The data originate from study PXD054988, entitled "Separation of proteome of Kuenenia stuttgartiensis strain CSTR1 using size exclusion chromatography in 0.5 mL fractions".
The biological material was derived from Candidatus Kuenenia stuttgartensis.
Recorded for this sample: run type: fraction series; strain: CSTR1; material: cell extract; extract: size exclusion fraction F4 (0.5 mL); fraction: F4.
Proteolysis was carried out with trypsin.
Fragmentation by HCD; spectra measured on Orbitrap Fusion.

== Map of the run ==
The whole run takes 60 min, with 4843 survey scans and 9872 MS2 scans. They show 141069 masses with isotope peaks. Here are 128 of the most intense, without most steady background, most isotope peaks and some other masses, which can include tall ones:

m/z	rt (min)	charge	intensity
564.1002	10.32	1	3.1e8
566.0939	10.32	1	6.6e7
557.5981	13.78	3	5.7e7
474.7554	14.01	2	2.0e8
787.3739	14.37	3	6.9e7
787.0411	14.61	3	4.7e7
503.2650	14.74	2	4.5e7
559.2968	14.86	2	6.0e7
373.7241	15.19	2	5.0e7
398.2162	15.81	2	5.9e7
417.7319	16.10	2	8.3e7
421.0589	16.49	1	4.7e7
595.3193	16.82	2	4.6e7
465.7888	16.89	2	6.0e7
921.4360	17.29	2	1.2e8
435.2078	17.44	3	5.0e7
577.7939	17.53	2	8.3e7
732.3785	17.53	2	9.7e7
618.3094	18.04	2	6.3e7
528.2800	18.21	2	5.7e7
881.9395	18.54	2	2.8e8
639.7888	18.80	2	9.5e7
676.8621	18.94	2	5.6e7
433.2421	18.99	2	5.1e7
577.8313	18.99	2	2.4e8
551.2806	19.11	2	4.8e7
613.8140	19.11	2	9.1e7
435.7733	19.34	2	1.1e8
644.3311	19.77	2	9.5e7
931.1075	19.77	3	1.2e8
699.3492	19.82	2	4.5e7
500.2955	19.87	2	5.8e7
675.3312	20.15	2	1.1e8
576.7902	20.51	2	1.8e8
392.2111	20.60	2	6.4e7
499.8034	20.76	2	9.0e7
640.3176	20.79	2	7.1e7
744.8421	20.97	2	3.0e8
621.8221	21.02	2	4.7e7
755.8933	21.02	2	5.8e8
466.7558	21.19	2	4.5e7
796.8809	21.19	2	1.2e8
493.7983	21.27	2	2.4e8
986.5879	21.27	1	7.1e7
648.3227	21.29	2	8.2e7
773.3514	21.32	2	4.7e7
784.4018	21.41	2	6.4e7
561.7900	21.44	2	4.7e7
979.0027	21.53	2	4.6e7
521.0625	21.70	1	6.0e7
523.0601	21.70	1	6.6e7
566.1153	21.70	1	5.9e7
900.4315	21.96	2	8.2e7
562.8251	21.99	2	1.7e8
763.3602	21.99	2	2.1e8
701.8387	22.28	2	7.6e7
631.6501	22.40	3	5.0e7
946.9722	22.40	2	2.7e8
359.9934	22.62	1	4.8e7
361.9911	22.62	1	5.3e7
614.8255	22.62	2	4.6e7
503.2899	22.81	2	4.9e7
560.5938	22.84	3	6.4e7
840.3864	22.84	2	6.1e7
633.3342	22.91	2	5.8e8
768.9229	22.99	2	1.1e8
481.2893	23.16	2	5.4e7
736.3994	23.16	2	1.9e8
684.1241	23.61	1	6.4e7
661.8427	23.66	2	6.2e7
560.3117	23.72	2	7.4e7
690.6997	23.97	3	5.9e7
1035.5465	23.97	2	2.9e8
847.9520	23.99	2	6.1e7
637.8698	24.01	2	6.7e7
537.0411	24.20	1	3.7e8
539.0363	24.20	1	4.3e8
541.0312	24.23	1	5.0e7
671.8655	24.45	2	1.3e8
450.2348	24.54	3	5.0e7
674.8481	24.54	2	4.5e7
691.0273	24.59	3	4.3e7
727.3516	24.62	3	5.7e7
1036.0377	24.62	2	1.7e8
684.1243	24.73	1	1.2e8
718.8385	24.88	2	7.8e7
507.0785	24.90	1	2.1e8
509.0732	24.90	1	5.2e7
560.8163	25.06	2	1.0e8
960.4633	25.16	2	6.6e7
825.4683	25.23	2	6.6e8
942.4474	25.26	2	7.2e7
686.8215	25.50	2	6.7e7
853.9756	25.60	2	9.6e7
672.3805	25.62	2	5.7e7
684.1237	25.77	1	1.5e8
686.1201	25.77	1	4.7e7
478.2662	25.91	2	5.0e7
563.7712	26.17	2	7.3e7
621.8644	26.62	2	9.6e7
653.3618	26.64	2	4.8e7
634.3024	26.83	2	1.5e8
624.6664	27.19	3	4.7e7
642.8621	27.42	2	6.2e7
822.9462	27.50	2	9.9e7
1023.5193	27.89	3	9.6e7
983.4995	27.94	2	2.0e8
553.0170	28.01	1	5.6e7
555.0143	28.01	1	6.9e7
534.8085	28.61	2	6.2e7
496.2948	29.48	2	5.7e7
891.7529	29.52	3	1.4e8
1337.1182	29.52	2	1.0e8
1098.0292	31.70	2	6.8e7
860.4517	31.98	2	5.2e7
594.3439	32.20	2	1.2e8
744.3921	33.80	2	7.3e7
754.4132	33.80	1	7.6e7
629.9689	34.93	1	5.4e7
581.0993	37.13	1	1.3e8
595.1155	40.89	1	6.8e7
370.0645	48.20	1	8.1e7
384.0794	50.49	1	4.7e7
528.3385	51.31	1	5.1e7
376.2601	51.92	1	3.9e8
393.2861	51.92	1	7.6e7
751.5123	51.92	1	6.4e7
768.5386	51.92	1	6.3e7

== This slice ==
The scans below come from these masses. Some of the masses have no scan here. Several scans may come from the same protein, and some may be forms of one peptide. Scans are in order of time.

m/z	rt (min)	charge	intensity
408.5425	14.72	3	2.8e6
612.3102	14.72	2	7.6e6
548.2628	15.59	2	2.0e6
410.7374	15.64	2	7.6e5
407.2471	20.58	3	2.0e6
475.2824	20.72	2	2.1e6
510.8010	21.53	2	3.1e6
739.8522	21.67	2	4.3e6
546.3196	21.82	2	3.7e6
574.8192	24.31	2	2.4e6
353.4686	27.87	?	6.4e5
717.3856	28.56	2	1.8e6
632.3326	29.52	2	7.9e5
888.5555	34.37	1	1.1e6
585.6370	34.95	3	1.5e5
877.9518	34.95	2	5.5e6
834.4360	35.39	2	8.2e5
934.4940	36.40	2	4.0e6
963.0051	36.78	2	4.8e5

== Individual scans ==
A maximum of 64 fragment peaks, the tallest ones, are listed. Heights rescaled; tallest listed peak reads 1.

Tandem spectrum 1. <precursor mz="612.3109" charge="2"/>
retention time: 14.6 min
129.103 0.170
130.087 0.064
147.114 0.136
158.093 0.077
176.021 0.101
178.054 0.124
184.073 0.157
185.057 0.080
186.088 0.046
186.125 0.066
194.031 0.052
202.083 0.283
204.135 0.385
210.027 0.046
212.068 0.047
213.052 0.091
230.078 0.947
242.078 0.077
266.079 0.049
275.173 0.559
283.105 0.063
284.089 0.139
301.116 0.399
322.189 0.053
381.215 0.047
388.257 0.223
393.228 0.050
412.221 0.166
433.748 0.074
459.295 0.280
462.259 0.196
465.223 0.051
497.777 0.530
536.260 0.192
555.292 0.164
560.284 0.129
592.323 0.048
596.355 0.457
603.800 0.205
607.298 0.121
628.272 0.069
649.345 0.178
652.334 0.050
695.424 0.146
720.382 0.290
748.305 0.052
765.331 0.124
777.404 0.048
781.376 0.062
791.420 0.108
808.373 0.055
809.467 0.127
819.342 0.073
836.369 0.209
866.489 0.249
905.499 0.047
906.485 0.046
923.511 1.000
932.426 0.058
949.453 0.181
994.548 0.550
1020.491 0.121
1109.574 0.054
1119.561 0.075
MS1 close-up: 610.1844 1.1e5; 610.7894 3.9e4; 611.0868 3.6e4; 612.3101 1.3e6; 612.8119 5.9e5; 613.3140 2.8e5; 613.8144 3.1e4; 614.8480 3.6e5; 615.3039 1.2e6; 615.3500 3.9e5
First choice: NDAGGNVHAIAGK
Estimated probability: 99%
From: Large ribosomal subunit protein uL1 (rplA, Q1Q131, Kuenenia stuttgartiensis)
Peak annotations: 923.511 y10, 230.078 b2, 275.173 y3, 994.548 y11, 497.777 y11 2+, 596.355 y6, 301.116 b3, 204.135 y2, 202.083 a2, 459.295 y5, 866.489 y9, 388.257 y4, 836.369 b9, 603.800 precursor-NH3 2+, 462.259 y10 2+, 949.453 b10, 129.103 y1-H2O, 555.292 y12 2+, 695.424 y7, 284.089 b3-NH3, 147.114 y1, 809.467 y8, 765.331 b8, 1020.491 b11, 213.052 b2-NH3, 433.748 y9 2+, 819.342 b9-NH3, 628.272 b7, 186.125 y2-H2O, 130.087 y1-NH3, 283.105 b3-H2O, 932.426 b10-NH3, 808.373 a9, 1109.574 y12, 322.189 int HAI, 748.305 b8-NH3, 393.228 int HAIA, 212.068 b2-H2O, 906.485 y10-NH3, 186.088 int AGG

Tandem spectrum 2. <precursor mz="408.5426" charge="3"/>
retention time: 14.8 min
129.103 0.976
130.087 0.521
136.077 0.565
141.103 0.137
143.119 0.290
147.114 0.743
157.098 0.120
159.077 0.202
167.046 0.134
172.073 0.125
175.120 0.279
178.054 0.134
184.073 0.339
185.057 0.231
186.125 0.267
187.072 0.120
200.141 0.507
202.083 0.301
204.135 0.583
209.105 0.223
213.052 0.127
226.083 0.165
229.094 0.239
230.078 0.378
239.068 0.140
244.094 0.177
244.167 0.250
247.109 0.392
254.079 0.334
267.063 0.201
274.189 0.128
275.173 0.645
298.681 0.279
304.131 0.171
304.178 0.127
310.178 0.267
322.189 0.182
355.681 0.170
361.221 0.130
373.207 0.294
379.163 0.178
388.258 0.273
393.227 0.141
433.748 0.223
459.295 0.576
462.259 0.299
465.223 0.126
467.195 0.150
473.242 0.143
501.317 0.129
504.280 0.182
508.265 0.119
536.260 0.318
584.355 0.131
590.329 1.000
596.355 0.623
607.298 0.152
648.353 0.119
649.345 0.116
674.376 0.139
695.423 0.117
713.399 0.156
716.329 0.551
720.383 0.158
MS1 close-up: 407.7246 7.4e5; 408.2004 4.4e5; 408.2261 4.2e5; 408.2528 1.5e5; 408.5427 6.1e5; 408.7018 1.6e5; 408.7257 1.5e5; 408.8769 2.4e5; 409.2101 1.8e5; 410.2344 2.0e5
The same neutral mass as scan 1, in a different charge state and at about the same time. Recurring here: scan 1's y2, y3, y4, y5, y6, y7, y9 2+ and y10 2+.
First choice: NDAGGNVHAIAGK
Estimated probability: 99%
From: Large ribosomal subunit protein uL1 (rplA, Q1Q131, Kuenenia stuttgartiensis)
Peak annotations: 129.103 y1-H2O, 147.114 y1, 275.173 y3, 596.355 y6, 204.135 y2, 459.295 y5, 130.087 y1-NH3, 230.078 b2, 202.083 a2, 462.259 y10 2+, 298.681 y6 2+, 388.258 y4, 186.125 y2-H2O, 229.094 int GGN, 433.748 y9 2+, 322.189 int HAI, 244.094 int DAG, 393.227 int HAIA, 213.052 b2-NH3, 695.423 y7

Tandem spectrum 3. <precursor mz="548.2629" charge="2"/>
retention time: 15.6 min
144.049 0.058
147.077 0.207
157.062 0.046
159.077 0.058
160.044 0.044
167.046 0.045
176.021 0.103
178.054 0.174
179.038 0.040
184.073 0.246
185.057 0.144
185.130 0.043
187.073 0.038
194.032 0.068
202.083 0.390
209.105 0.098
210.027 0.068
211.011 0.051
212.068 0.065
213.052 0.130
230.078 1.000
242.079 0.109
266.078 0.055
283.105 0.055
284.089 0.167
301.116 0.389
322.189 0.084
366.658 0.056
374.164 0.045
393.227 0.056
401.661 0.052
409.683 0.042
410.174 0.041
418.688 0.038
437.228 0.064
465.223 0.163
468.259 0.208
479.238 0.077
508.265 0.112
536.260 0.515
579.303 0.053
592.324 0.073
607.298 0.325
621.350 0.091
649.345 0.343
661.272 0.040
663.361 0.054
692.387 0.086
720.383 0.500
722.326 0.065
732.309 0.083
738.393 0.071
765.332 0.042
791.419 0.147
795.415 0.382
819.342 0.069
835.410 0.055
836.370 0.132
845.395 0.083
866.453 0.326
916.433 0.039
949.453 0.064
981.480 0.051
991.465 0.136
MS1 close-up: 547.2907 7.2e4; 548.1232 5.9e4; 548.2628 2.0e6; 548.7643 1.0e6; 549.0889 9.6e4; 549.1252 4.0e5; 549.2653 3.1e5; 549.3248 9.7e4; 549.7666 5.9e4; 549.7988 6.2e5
Against scan 2, the neutral mass is about 128.09 Da lighter. The peaks in common include scan 2's b2. Shifted by that mass: scan 2's y3 to 147.077 (y2 here), y6 to 468.259 (y5 here).
First choice: NDAGGNVHAIAG
Estimated probability: 99%
From: Large ribosomal subunit protein uL1 (rplA, Q1Q131, Kuenenia stuttgartiensis)
Peak annotations: 230.078 b2, 202.083 a2, 301.116 b3, 795.415 y9, 866.453 y10, 468.259 y5, 147.077 y2, 284.089 b3-NH3, 836.370 b9, 213.052 b2-NH3, 209.105 int HA, 322.189 int HAI, 738.393 y8, 819.342 b9-NH3, 212.068 b2-H2O, 949.453 b10, 159.077 int DA-CO, 393.227 int HAIA, 283.105 b3-H2O, 981.480 y11, 374.164 b8-H2O 2+, 185.130 int AI, 765.332 b8, 409.683 b9-H2O 2+, 410.174 b9-NH3 2+, 418.688 b9 2+, 187.073 int DA

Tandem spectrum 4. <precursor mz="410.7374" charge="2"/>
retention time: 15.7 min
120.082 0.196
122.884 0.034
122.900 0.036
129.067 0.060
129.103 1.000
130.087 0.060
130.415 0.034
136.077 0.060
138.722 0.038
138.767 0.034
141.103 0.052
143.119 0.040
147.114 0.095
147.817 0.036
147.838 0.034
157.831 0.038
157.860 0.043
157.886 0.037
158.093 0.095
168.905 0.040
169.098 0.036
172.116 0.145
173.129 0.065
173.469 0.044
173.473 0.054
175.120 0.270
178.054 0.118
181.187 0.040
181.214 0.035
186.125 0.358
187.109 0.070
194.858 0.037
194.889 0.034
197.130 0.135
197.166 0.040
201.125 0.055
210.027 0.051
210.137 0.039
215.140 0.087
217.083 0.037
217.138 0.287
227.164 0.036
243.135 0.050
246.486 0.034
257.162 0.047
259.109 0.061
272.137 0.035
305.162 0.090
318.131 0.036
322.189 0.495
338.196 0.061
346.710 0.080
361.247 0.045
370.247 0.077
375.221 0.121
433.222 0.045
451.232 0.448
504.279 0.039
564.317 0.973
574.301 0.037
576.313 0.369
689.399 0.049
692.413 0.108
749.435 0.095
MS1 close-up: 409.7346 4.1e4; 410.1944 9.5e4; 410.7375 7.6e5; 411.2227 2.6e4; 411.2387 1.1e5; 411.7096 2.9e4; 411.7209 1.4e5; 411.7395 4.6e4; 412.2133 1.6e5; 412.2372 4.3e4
First choice: AGKIEFR
Estimated probability: 99%
From: Large ribosomal subunit protein uL1 (rplA, Q1Q131, Kuenenia stuttgartiensis)
Peak annotations: 564.317 y4, 322.189 y2, 451.232 y3, 186.125 int GK, 175.120 y1, 120.082 immonium F, 375.221 y6 2+, 692.413 y5, 749.435 y6, 158.093 y1-NH3, 305.162 y2-NH3, 215.140 int IE-CO, 346.710 y5 2+, 370.247 b4, 338.196 y5-NH3 2+, 129.067 b2, 243.135 int IE, 257.162 b3, 433.222 y3-H2O

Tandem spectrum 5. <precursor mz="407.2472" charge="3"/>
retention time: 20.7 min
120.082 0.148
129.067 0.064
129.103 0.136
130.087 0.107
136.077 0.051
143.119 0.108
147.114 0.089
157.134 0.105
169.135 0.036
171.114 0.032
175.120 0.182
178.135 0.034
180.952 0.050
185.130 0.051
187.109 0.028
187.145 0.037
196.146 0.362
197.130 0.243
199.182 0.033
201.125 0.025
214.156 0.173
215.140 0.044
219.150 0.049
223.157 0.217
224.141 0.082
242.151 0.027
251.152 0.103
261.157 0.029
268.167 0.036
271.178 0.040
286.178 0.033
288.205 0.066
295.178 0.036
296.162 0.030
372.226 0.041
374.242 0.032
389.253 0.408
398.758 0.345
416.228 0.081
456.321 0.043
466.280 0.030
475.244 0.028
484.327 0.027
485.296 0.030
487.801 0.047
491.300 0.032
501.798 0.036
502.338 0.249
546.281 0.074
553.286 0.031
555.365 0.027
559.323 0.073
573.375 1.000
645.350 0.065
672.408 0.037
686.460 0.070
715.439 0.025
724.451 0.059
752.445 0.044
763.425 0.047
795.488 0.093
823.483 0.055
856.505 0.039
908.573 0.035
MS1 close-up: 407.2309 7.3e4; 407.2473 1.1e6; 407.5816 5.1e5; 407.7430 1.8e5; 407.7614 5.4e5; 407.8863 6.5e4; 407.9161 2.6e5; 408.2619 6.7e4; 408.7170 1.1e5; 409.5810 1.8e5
First choice: HILNLRPSAAK
Estimated probability: 90%
From: Large ribosomal subunit protein uL1 (rplA, Q1Q131, Kuenenia stuttgartiensis)
Peak annotations: 223.157 a2, 129.103 y1-H2O, 130.087 y1-NH3, 251.152 b2, 147.114 y1, 724.451 y7-H2O, 271.178 y3-H2O, 856.505 y8, 501.798 b9 2+, 466.280 b8 2+, 485.296 y9 2+, 201.125 y2-NH3
Likely interfering peptide: QIALTIR (2+), giving 175.120 y1, 242.151 b2, 288.205 y2, 389.253 y3, 502.338 y4, 573.375 y5, 686.460 y6

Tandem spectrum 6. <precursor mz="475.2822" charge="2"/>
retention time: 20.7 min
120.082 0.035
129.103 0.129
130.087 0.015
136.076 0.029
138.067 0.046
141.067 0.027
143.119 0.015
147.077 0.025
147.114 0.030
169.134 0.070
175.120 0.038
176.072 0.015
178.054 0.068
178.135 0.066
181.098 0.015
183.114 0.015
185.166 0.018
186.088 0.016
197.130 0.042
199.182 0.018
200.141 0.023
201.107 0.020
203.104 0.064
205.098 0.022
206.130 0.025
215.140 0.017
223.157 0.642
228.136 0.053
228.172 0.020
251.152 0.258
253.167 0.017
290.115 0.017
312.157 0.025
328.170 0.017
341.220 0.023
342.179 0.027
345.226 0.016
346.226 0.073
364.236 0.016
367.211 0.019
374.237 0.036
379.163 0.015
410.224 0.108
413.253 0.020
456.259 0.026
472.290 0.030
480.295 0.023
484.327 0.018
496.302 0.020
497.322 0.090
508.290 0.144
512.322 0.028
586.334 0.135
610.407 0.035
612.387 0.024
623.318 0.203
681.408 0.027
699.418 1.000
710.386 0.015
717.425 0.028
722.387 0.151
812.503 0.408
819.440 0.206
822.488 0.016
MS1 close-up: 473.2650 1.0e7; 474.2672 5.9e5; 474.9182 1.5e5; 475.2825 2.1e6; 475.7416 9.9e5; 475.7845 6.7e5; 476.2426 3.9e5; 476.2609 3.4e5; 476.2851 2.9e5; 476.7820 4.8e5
First choice: HILNLRPS
Estimated probability: 99%
From: Large ribosomal subunit protein uL1 (rplA, Q1Q131, Kuenenia stuttgartiensis)
Peak annotations: 699.418 y6, 223.157 a2, 812.503 y7, 251.152 b2, 586.334 y5, 497.322 int LNLR, 346.226 b3-H2O, 203.104 y2, 228.136 y4-NH3 2+, 374.237 b6 2+, 472.290 y4, 681.408 y6-H2O, 342.179 y3-NH3, 341.220 int ILN, 364.236 b3

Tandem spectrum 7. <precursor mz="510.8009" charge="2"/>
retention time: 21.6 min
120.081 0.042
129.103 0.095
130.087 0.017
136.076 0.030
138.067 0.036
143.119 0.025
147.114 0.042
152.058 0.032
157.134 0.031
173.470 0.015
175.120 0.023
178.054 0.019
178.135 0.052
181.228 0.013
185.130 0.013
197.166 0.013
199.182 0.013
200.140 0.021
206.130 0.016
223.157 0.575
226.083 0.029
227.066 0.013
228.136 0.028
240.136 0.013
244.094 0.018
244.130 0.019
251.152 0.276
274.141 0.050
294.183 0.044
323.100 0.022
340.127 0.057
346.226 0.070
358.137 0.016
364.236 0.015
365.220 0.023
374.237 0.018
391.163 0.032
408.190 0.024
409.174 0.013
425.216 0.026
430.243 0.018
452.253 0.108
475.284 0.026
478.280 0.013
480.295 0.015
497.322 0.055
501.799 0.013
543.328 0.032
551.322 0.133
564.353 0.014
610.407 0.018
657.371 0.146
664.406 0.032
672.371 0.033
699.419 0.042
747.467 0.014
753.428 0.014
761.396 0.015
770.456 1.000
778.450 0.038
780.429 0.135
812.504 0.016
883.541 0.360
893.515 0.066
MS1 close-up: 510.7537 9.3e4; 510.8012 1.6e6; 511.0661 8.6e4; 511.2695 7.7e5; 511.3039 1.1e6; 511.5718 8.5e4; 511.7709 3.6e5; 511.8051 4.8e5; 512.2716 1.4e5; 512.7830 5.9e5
Relative to scan 6, this peptide measures about 71.04 Da heavier. Recurring here: that scan's b2, b3 and b6 2+. Moved by the same mass: that scan's y2 to 274.141 (y3 here), y4 to 543.328 (y5 here), y5 to 657.371 (y6 here), y6 to 770.456 (y7 here), y7 to 883.541 (y8 here).
First choice: HILNLRPSA
Estimated probability: 99%
From: Large ribosomal subunit protein uL1 (rplA, Q1Q131, Kuenenia stuttgartiensis)
Peak annotations: 770.456 y7, 223.157 a2, 883.541 y8, 251.152 b2, 657.371 y6, 346.226 b3-H2O, 497.322 int LNLR, 274.141 y3, 543.328 y5, 228.136 int LN, 200.140 int LN-CO, 374.237 b6 2+, 430.243 y4, 364.236 b3, 753.428 y7-NH3, 747.467 b6, 501.799 precursor-H2O 2+, 478.280 b4

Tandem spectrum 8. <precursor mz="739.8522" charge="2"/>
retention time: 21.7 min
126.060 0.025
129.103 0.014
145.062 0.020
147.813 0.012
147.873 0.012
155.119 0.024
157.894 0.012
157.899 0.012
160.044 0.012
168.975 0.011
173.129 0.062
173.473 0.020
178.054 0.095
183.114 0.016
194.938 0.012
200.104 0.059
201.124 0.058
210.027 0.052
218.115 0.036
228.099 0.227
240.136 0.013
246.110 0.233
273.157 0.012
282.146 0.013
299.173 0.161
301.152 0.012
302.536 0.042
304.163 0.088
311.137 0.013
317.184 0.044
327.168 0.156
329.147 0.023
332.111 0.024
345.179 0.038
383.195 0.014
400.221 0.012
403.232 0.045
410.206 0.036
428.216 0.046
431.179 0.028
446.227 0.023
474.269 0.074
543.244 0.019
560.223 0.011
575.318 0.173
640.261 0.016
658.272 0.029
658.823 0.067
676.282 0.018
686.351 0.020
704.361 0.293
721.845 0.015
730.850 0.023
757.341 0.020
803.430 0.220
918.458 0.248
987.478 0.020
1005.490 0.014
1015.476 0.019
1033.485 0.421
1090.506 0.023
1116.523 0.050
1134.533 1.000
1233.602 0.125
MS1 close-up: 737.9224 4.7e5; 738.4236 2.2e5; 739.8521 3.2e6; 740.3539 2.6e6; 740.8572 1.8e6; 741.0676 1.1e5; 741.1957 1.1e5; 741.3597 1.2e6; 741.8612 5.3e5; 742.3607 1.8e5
First choice: SGTVTDDVETAVRE
Estimated probability: 99%
From: Large ribosomal subunit protein uL1 (rplA, Q1Q131, Kuenenia stuttgartiensis)
Peak annotations: 1134.533 y10, 1033.485 y9, 704.361 y6, 918.458 y8, 246.110 b3, 228.099 b3-H2O, 803.430 y7, 575.318 y5, 327.168 b4-H2O, 1233.602 y11, 304.163 y2, 474.269 y4, 658.823 y12-H2O 2+, 173.129 int TV-CO, 201.124 int TV, 1116.523 y10-H2O, 428.216 b5-H2O, 403.232 y3, 317.184 a4, 345.179 b4, 218.115 a3, 658.272 b7-H2O, 431.179 int VTDD, 332.111 int TDD, 730.850 precursor-H2O 2+, 446.227 b5, 757.341 b8-H2O, 686.351 y6-H2O, 145.062 b2, 543.244 b6-H2O, 1015.476 y9-H2O, 676.282 b7, 183.114 int TV-H2O

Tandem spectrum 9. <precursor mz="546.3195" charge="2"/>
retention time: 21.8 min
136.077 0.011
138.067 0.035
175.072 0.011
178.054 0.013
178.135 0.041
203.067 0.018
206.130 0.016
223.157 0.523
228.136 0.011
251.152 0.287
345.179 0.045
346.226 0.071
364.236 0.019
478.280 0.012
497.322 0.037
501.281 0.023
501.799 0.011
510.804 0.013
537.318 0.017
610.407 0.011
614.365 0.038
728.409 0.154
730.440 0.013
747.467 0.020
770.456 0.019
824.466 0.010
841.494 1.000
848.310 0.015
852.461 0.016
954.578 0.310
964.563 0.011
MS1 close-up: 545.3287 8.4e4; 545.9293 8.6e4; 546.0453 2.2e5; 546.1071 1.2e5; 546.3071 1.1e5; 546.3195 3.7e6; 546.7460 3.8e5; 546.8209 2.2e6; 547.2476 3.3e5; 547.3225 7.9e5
Against scan 7, this peptide measures about 71.04 Da heavier. The peaks in common include scan 7's b2, b3, b4 and b6. Shifted by that mass: that scan's y3 to 345.179 (y4 here), y4 to 501.281 (y5 here), y5 to 614.365 (y6 here), y6 to 728.409 (y7 here), y7 to 841.494 (y8 here).
First choice: HILNLRPSAA
Estimated probability: 99%
From: Large ribosomal subunit protein uL1 (rplA, Q1Q131, Kuenenia stuttgartiensis)
Peak annotations: 841.494 y8, 223.157 a2, 954.578 y9, 251.152 b2, 728.409 y7, 346.226 b3-H2O, 345.179 y4, 614.365 y6, 497.322 int LNLR, 501.281 y5, 747.467 b6, 364.236 b3, 537.318 precursor-H2O 2+, 730.440 b6-NH3, 478.280 b4, 228.136 int LN, 501.799 b9 2+, 824.466 y8-NH3

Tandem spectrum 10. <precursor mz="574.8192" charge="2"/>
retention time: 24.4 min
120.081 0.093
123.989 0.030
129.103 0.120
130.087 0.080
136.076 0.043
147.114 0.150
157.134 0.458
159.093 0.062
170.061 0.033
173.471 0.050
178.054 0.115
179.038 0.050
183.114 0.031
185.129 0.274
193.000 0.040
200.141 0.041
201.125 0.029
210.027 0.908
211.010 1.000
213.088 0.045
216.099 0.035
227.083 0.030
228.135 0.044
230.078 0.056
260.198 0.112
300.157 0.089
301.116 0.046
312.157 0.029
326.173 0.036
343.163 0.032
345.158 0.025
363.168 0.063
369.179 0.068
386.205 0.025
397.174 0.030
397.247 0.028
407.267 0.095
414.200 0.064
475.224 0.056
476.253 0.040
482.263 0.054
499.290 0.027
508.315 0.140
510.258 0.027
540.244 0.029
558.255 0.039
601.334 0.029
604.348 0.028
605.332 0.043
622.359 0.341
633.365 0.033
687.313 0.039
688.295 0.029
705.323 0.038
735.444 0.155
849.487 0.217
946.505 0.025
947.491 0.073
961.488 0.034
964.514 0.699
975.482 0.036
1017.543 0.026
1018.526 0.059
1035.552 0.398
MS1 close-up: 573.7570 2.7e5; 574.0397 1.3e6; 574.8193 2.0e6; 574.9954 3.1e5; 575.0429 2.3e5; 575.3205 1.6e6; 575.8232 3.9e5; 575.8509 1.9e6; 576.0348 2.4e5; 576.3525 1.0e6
First choice: LADNINTFIK
Estimated probability: 99%
From: Large ribosomal subunit protein uL1 (rplA, Q1Q131, Kuenenia stuttgartiensis)
Peak annotations: 964.514 y8, 157.134 a2, 1035.552 y9, 622.359 y5, 185.129 b2, 849.487 y7, 735.444 y6, 147.114 y1, 508.315 y4, 129.103 y1-H2O, 260.198 y2, 407.267 y3, 120.081 immonium F, 300.157 b3, 130.087 y1-NH3, 947.491 y8-NH3, 414.200 b4, 363.168 int NTF, 1018.526 y9-NH3, 230.078 int DN, 301.116 int ADN, 228.135 int NI, 605.332 y5-NH3, 200.141 int NI-CO, 476.253 int INTF, 216.099 int NT, 343.163 int DNI, 397.174 b4-NH3, 604.348 y5-H2O, 510.258 b5-NH3, 1017.543 y9-H2O, 386.205 a4, 345.158 int NTF-H2O, 946.505 y8-H2O

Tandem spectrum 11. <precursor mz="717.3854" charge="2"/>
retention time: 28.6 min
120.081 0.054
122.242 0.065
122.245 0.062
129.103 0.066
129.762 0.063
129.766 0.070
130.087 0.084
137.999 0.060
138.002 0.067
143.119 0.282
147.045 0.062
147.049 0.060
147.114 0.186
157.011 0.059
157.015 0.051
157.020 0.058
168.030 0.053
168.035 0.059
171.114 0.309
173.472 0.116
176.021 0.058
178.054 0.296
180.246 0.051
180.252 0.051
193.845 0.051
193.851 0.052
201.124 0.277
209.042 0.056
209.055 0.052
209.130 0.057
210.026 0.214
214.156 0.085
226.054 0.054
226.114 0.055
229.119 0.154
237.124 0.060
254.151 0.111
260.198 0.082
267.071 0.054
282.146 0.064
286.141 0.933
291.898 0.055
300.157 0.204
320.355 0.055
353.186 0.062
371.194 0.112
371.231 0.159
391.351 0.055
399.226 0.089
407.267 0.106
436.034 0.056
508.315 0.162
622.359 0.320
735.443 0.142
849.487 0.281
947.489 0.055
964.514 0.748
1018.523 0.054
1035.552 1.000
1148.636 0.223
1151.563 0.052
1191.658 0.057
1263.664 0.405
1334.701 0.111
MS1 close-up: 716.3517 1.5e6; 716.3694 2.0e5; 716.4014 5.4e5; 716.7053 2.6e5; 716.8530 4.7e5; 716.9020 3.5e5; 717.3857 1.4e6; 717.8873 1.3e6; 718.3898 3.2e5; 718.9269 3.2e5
Compared with scan 10, the neutral mass is about 285.13 Da heavier. The peaks in common include scan 10's y2, y3, y4, y5, y6, y7, y8 and y9.
First choice: VADLADNINTFIK
Estimated probability: 99%
From: Large ribosomal subunit protein uL1 (rplA, Q1Q131, Kuenenia stuttgartiensis)
Peak annotations: 1035.552 y9, 286.141 b3, 964.514 y8, 1263.664 y11, 622.359 y5, 171.114 b2, 143.119 a2, 849.487 y7, 201.124 int DL-CO, 1148.636 y10, 300.157 int ADL, 147.114 y1, 508.315 y4, 371.231 a4, 229.119 int DL, 735.443 y6, 371.194 int ADLA, 1334.701 y12, 407.267 y3, 399.226 b4, 130.087 y1-NH3, 260.198 y2, 129.103 y1-H2O, 947.489 y8-NH3, 1018.523 y9-NH3, 120.081 immonium F

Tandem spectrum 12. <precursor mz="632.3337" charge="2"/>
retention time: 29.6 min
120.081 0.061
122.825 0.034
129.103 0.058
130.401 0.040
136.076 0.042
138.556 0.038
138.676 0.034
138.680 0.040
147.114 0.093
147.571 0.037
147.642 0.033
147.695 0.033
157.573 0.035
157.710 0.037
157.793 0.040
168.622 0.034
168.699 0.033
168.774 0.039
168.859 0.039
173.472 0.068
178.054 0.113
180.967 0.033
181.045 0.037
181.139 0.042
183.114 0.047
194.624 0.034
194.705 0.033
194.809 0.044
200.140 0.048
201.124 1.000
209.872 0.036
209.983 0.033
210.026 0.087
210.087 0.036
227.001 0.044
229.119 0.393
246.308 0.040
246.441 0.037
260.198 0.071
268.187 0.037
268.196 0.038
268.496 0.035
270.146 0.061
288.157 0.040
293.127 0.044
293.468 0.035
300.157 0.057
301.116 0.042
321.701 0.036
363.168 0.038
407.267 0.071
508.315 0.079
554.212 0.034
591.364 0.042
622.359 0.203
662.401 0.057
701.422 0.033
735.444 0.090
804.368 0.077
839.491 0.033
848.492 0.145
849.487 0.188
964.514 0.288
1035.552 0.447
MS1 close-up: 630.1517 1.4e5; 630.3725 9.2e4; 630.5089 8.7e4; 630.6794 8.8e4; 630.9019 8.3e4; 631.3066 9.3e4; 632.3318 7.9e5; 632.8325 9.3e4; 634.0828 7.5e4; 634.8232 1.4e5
Relative to scan 10, this peptide measures about 115.03 Da heavier. Recurring here: scan 10's y2, y3, y4, y5, y6, y7, y8 and y9. Moved by the same mass: scan 10's b2 to 300.157 (b3 here).
First choice: DLADNINTFIK
Estimated probability: 99%
From: Large ribosomal subunit protein uL1 (rplA, Q1Q131, Kuenenia stuttgartiensis)
Peak annotations: 201.124 a2, 1035.552 y9, 229.119 b2, 964.514 y8, 622.359 y5, 849.487 y7, 147.114 y1, 735.444 y6, 508.315 y4, 260.198 y2, 407.267 y3, 120.081 immonium F, 129.103 y1-H2O, 300.157 b3, 301.116 int ADN, 363.168 int NTF

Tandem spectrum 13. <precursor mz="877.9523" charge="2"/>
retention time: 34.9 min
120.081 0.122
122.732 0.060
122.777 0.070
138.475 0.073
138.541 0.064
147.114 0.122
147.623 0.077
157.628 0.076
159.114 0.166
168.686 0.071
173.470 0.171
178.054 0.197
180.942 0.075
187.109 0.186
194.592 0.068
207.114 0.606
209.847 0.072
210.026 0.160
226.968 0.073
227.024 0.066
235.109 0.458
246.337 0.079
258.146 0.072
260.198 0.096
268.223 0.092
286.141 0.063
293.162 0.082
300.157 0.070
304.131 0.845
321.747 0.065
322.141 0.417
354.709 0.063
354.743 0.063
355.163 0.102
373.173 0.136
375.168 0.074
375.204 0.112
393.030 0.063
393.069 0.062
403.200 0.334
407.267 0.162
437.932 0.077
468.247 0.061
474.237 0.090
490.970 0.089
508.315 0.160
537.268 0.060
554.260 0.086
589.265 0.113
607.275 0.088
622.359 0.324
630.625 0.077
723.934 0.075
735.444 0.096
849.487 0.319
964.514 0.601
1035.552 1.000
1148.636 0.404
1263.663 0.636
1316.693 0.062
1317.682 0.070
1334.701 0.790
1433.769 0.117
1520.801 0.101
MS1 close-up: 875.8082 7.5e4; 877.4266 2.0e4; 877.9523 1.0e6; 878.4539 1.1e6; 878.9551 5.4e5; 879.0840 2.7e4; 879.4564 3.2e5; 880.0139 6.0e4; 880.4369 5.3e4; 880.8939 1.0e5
Relative to scan 11, this peptide measures about 321.13 Da heavier. Recurring here: scan 11's y5, y6, y7, y8, y9, y10, y11 and y12. Shifted by that mass: that scan's b3 to 607.275 (b6 here).
First choice: SFSVADLADNINTFIK
Estimated probability: 99%
From: Large ribosomal subunit protein uL1 (rplA, Q1Q131, Kuenenia stuttgartiensis)
Peak annotations: 1035.552 y9, 304.131 b3-H2O, 1334.701 y12, 1263.663 y11, 207.114 a2, 964.514 y8, 235.109 b2, 322.141 b3, 1148.636 y10, 403.200 b4-H2O, 622.359 y5, 849.487 y7, 187.109 int SV, 159.114 int SV-CO, 407.267 y3, 508.315 y4, 373.173 int SVAD, 120.081 immonium F, 147.114 y1, 1433.769 y13, 589.265 b6-H2O, 1520.801 y14, 735.444 y6, 260.198 y2, 474.237 b5-H2O, 607.275 b6, 258.146 int SVA, 300.157 int ADL, 1317.682 y12-NH3, 286.141 int VAD, 1316.693 y12-H2O

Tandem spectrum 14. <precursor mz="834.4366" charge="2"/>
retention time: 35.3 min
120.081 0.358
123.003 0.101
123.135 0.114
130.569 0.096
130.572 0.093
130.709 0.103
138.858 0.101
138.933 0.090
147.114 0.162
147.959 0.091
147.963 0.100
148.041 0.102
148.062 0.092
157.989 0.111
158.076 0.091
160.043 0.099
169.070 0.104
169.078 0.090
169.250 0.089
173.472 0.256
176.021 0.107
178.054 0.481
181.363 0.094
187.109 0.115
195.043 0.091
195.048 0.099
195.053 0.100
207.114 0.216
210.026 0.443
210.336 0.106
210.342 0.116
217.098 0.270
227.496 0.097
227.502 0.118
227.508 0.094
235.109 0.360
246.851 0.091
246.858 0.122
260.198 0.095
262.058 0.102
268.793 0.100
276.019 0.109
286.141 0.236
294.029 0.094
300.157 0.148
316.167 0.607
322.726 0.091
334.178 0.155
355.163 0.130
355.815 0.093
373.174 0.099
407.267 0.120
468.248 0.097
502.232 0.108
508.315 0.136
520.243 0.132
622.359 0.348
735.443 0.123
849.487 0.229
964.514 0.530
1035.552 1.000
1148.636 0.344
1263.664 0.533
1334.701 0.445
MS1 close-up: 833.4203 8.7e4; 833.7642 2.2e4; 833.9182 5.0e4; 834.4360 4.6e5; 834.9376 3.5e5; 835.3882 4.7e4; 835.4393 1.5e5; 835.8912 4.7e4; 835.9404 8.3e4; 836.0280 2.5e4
Relative to scan 13, the neutral mass is about 87.03 Da lighter. The peaks in common include that scan's y5, y6, y7, y8, y9, y10, y11 and y12. Moved by the same mass: that scan's b3 to 235.109 (b2 here), b6 to 520.243 (b5 here).
First choice: FSVADLADNINTFIK
Estimated probability: 99%
From: Large ribosomal subunit protein uL1 (rplA, Q1Q131, Kuenenia stuttgartiensis)
Peak annotations: 1035.552 y9, 316.167 b3-H2O, 1263.664 y11, 964.514 y8, 1334.701 y12, 235.109 b2, 120.081 immonium F, 622.359 y5, 1148.636 y10, 217.098 b2-H2O, 286.141 int VAD, 849.487 y7, 207.114 a2, 147.114 y1, 334.178 b3, 300.157 int ADL, 508.315 y4, 520.243 b5, 735.443 y6, 407.267 y3, 187.109 int SV, 502.232 b5-H2O, 373.174 int SVAD, 260.198 y2

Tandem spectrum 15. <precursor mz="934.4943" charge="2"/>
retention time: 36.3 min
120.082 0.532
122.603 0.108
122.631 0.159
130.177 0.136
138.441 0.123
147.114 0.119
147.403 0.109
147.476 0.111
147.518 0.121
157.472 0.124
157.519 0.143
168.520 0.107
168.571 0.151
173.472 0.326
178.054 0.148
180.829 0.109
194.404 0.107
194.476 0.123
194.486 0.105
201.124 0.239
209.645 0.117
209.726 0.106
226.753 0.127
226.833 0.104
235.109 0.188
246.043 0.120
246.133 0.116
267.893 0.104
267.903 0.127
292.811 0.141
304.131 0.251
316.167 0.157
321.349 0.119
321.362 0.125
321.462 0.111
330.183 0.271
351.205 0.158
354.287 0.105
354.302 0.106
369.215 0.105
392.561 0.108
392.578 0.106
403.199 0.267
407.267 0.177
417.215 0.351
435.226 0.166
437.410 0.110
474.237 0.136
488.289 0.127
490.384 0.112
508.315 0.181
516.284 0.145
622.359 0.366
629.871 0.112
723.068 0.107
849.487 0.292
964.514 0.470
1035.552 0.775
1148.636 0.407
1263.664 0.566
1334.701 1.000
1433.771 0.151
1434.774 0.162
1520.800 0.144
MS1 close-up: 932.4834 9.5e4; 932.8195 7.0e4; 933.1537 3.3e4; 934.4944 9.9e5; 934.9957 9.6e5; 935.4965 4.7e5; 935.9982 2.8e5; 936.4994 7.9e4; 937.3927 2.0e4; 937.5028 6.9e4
Compared with scan 13, the neutral mass is about 113.08 Da heavier. The peaks in common include that scan's y7, y8, y9, y10, y11, y12, y13 and y14. Shifted by that mass: that scan's b3 to 435.226 (b4 here).
First choice: LSFSVADLADNINTFIK
Estimated probability: 99%
From: Large ribosomal subunit protein uL1 (rplA, Q1Q131, Kuenenia stuttgartiensis)
Peak annotations: 1334.701 y12, 1035.552 y9, 1263.664 y11, 120.082 immonium F, 964.514 y8, 1148.636 y10, 622.359 y5, 417.215 b4-H2O, 849.487 y7, 330.183 b3-H2O, 201.124 b2, 235.109 int SF, 508.315 y4, 407.267 y3, 435.226 b4, 1434.774 y13 isotope, 1433.771 y13, 516.284 b5-H2O, 1520.800 y14, 147.114 y1

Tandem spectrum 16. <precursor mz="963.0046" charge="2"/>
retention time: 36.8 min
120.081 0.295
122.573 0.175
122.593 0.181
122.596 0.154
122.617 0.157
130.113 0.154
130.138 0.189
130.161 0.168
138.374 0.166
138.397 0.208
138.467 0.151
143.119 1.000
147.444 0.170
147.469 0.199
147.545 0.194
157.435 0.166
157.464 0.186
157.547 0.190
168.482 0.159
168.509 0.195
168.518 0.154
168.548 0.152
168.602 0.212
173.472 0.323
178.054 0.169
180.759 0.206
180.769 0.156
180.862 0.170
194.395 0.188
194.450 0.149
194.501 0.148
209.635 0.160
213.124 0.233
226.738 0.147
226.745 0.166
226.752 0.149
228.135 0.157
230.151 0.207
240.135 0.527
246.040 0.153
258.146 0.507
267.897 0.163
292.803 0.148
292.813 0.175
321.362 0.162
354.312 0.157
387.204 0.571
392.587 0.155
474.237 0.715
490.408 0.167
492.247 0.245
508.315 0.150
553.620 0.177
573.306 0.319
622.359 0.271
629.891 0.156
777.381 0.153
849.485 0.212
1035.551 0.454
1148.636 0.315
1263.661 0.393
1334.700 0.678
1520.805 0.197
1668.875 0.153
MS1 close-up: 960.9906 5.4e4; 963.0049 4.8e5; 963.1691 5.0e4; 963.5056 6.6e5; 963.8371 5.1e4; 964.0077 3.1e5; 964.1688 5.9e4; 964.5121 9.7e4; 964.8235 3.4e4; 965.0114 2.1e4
Compared with scan 15, this peptide measures about 57.02 Da heavier. Recurring here: that scan's y4, y5, y7, y9, y10, y11, y12 and y14. Moved by the same mass: that scan's b2 to 258.146, b4 to 492.247.
First choice: [+57.0215]-LSFSVADLADNINTFIK
Estimated probability: 70%
From: Large ribosomal subunit protein uL1 (rplA, Q1Q131, Kuenenia stuttgartiensis), if the peptide is right
Peak annotations: 143.119 a1, 474.237 b4-H2O, 1334.700 y12, 387.204 b3-H2O, 240.135 b2-H2O, 258.146 b2, 1035.551 y9, 1263.661 y11, 573.306 b5-H2O, 1148.636 y10, 120.081 immonium F, 622.359 y5, 492.247 b4, 849.485 y7, 230.151 a2, 1520.805 y14, 228.135 int NI, 777.381 b7, 508.315 y4

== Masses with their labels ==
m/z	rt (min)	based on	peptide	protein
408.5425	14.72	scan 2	NDAGGNVHAIAGK	rplA
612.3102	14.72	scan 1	NDAGGNVHAIAGK	rplA
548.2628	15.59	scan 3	NDAGGNVHAIAG	rplA
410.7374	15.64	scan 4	AGKIEFR	rplA
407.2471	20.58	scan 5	HILNLRPSAAK	rplA
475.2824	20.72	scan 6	HILNLRPS	rplA
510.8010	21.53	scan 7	HILNLRPSA	rplA
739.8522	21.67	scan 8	SGTVTDDVETAVRE	rplA
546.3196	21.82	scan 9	HILNLRPSAA	rplA
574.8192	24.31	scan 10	LADNINTFIK	rplA
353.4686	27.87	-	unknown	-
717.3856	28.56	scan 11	VADLADNINTFIK	rplA
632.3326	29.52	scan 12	DLADNINTFIK	rplA
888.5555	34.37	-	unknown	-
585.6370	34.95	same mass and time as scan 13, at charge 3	SFSVADLADNINTFIK	rplA
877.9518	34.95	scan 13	SFSVADLADNINTFIK	rplA
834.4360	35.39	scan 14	FSVADLADNINTFIK	rplA
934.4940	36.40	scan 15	LSFSVADLADNINTFIK	rplA
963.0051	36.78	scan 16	[+57.0215]-LSFSVADLADNINTFIK (uncertain)	rplA, if the peptide is right

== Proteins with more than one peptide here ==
- Scans 1, 2, 3, 4, 5, 6, 7, 8, 9, 10, 11, 12, 13, 14 and 15: 14 peptides of Large ribosomal subunit protein uL1 (rplA, Q1Q131, Kuenenia stuttgartiensis). These scans cover residues 142-155 and 158-205 of its 226 residues. Scan 16 may belong here too.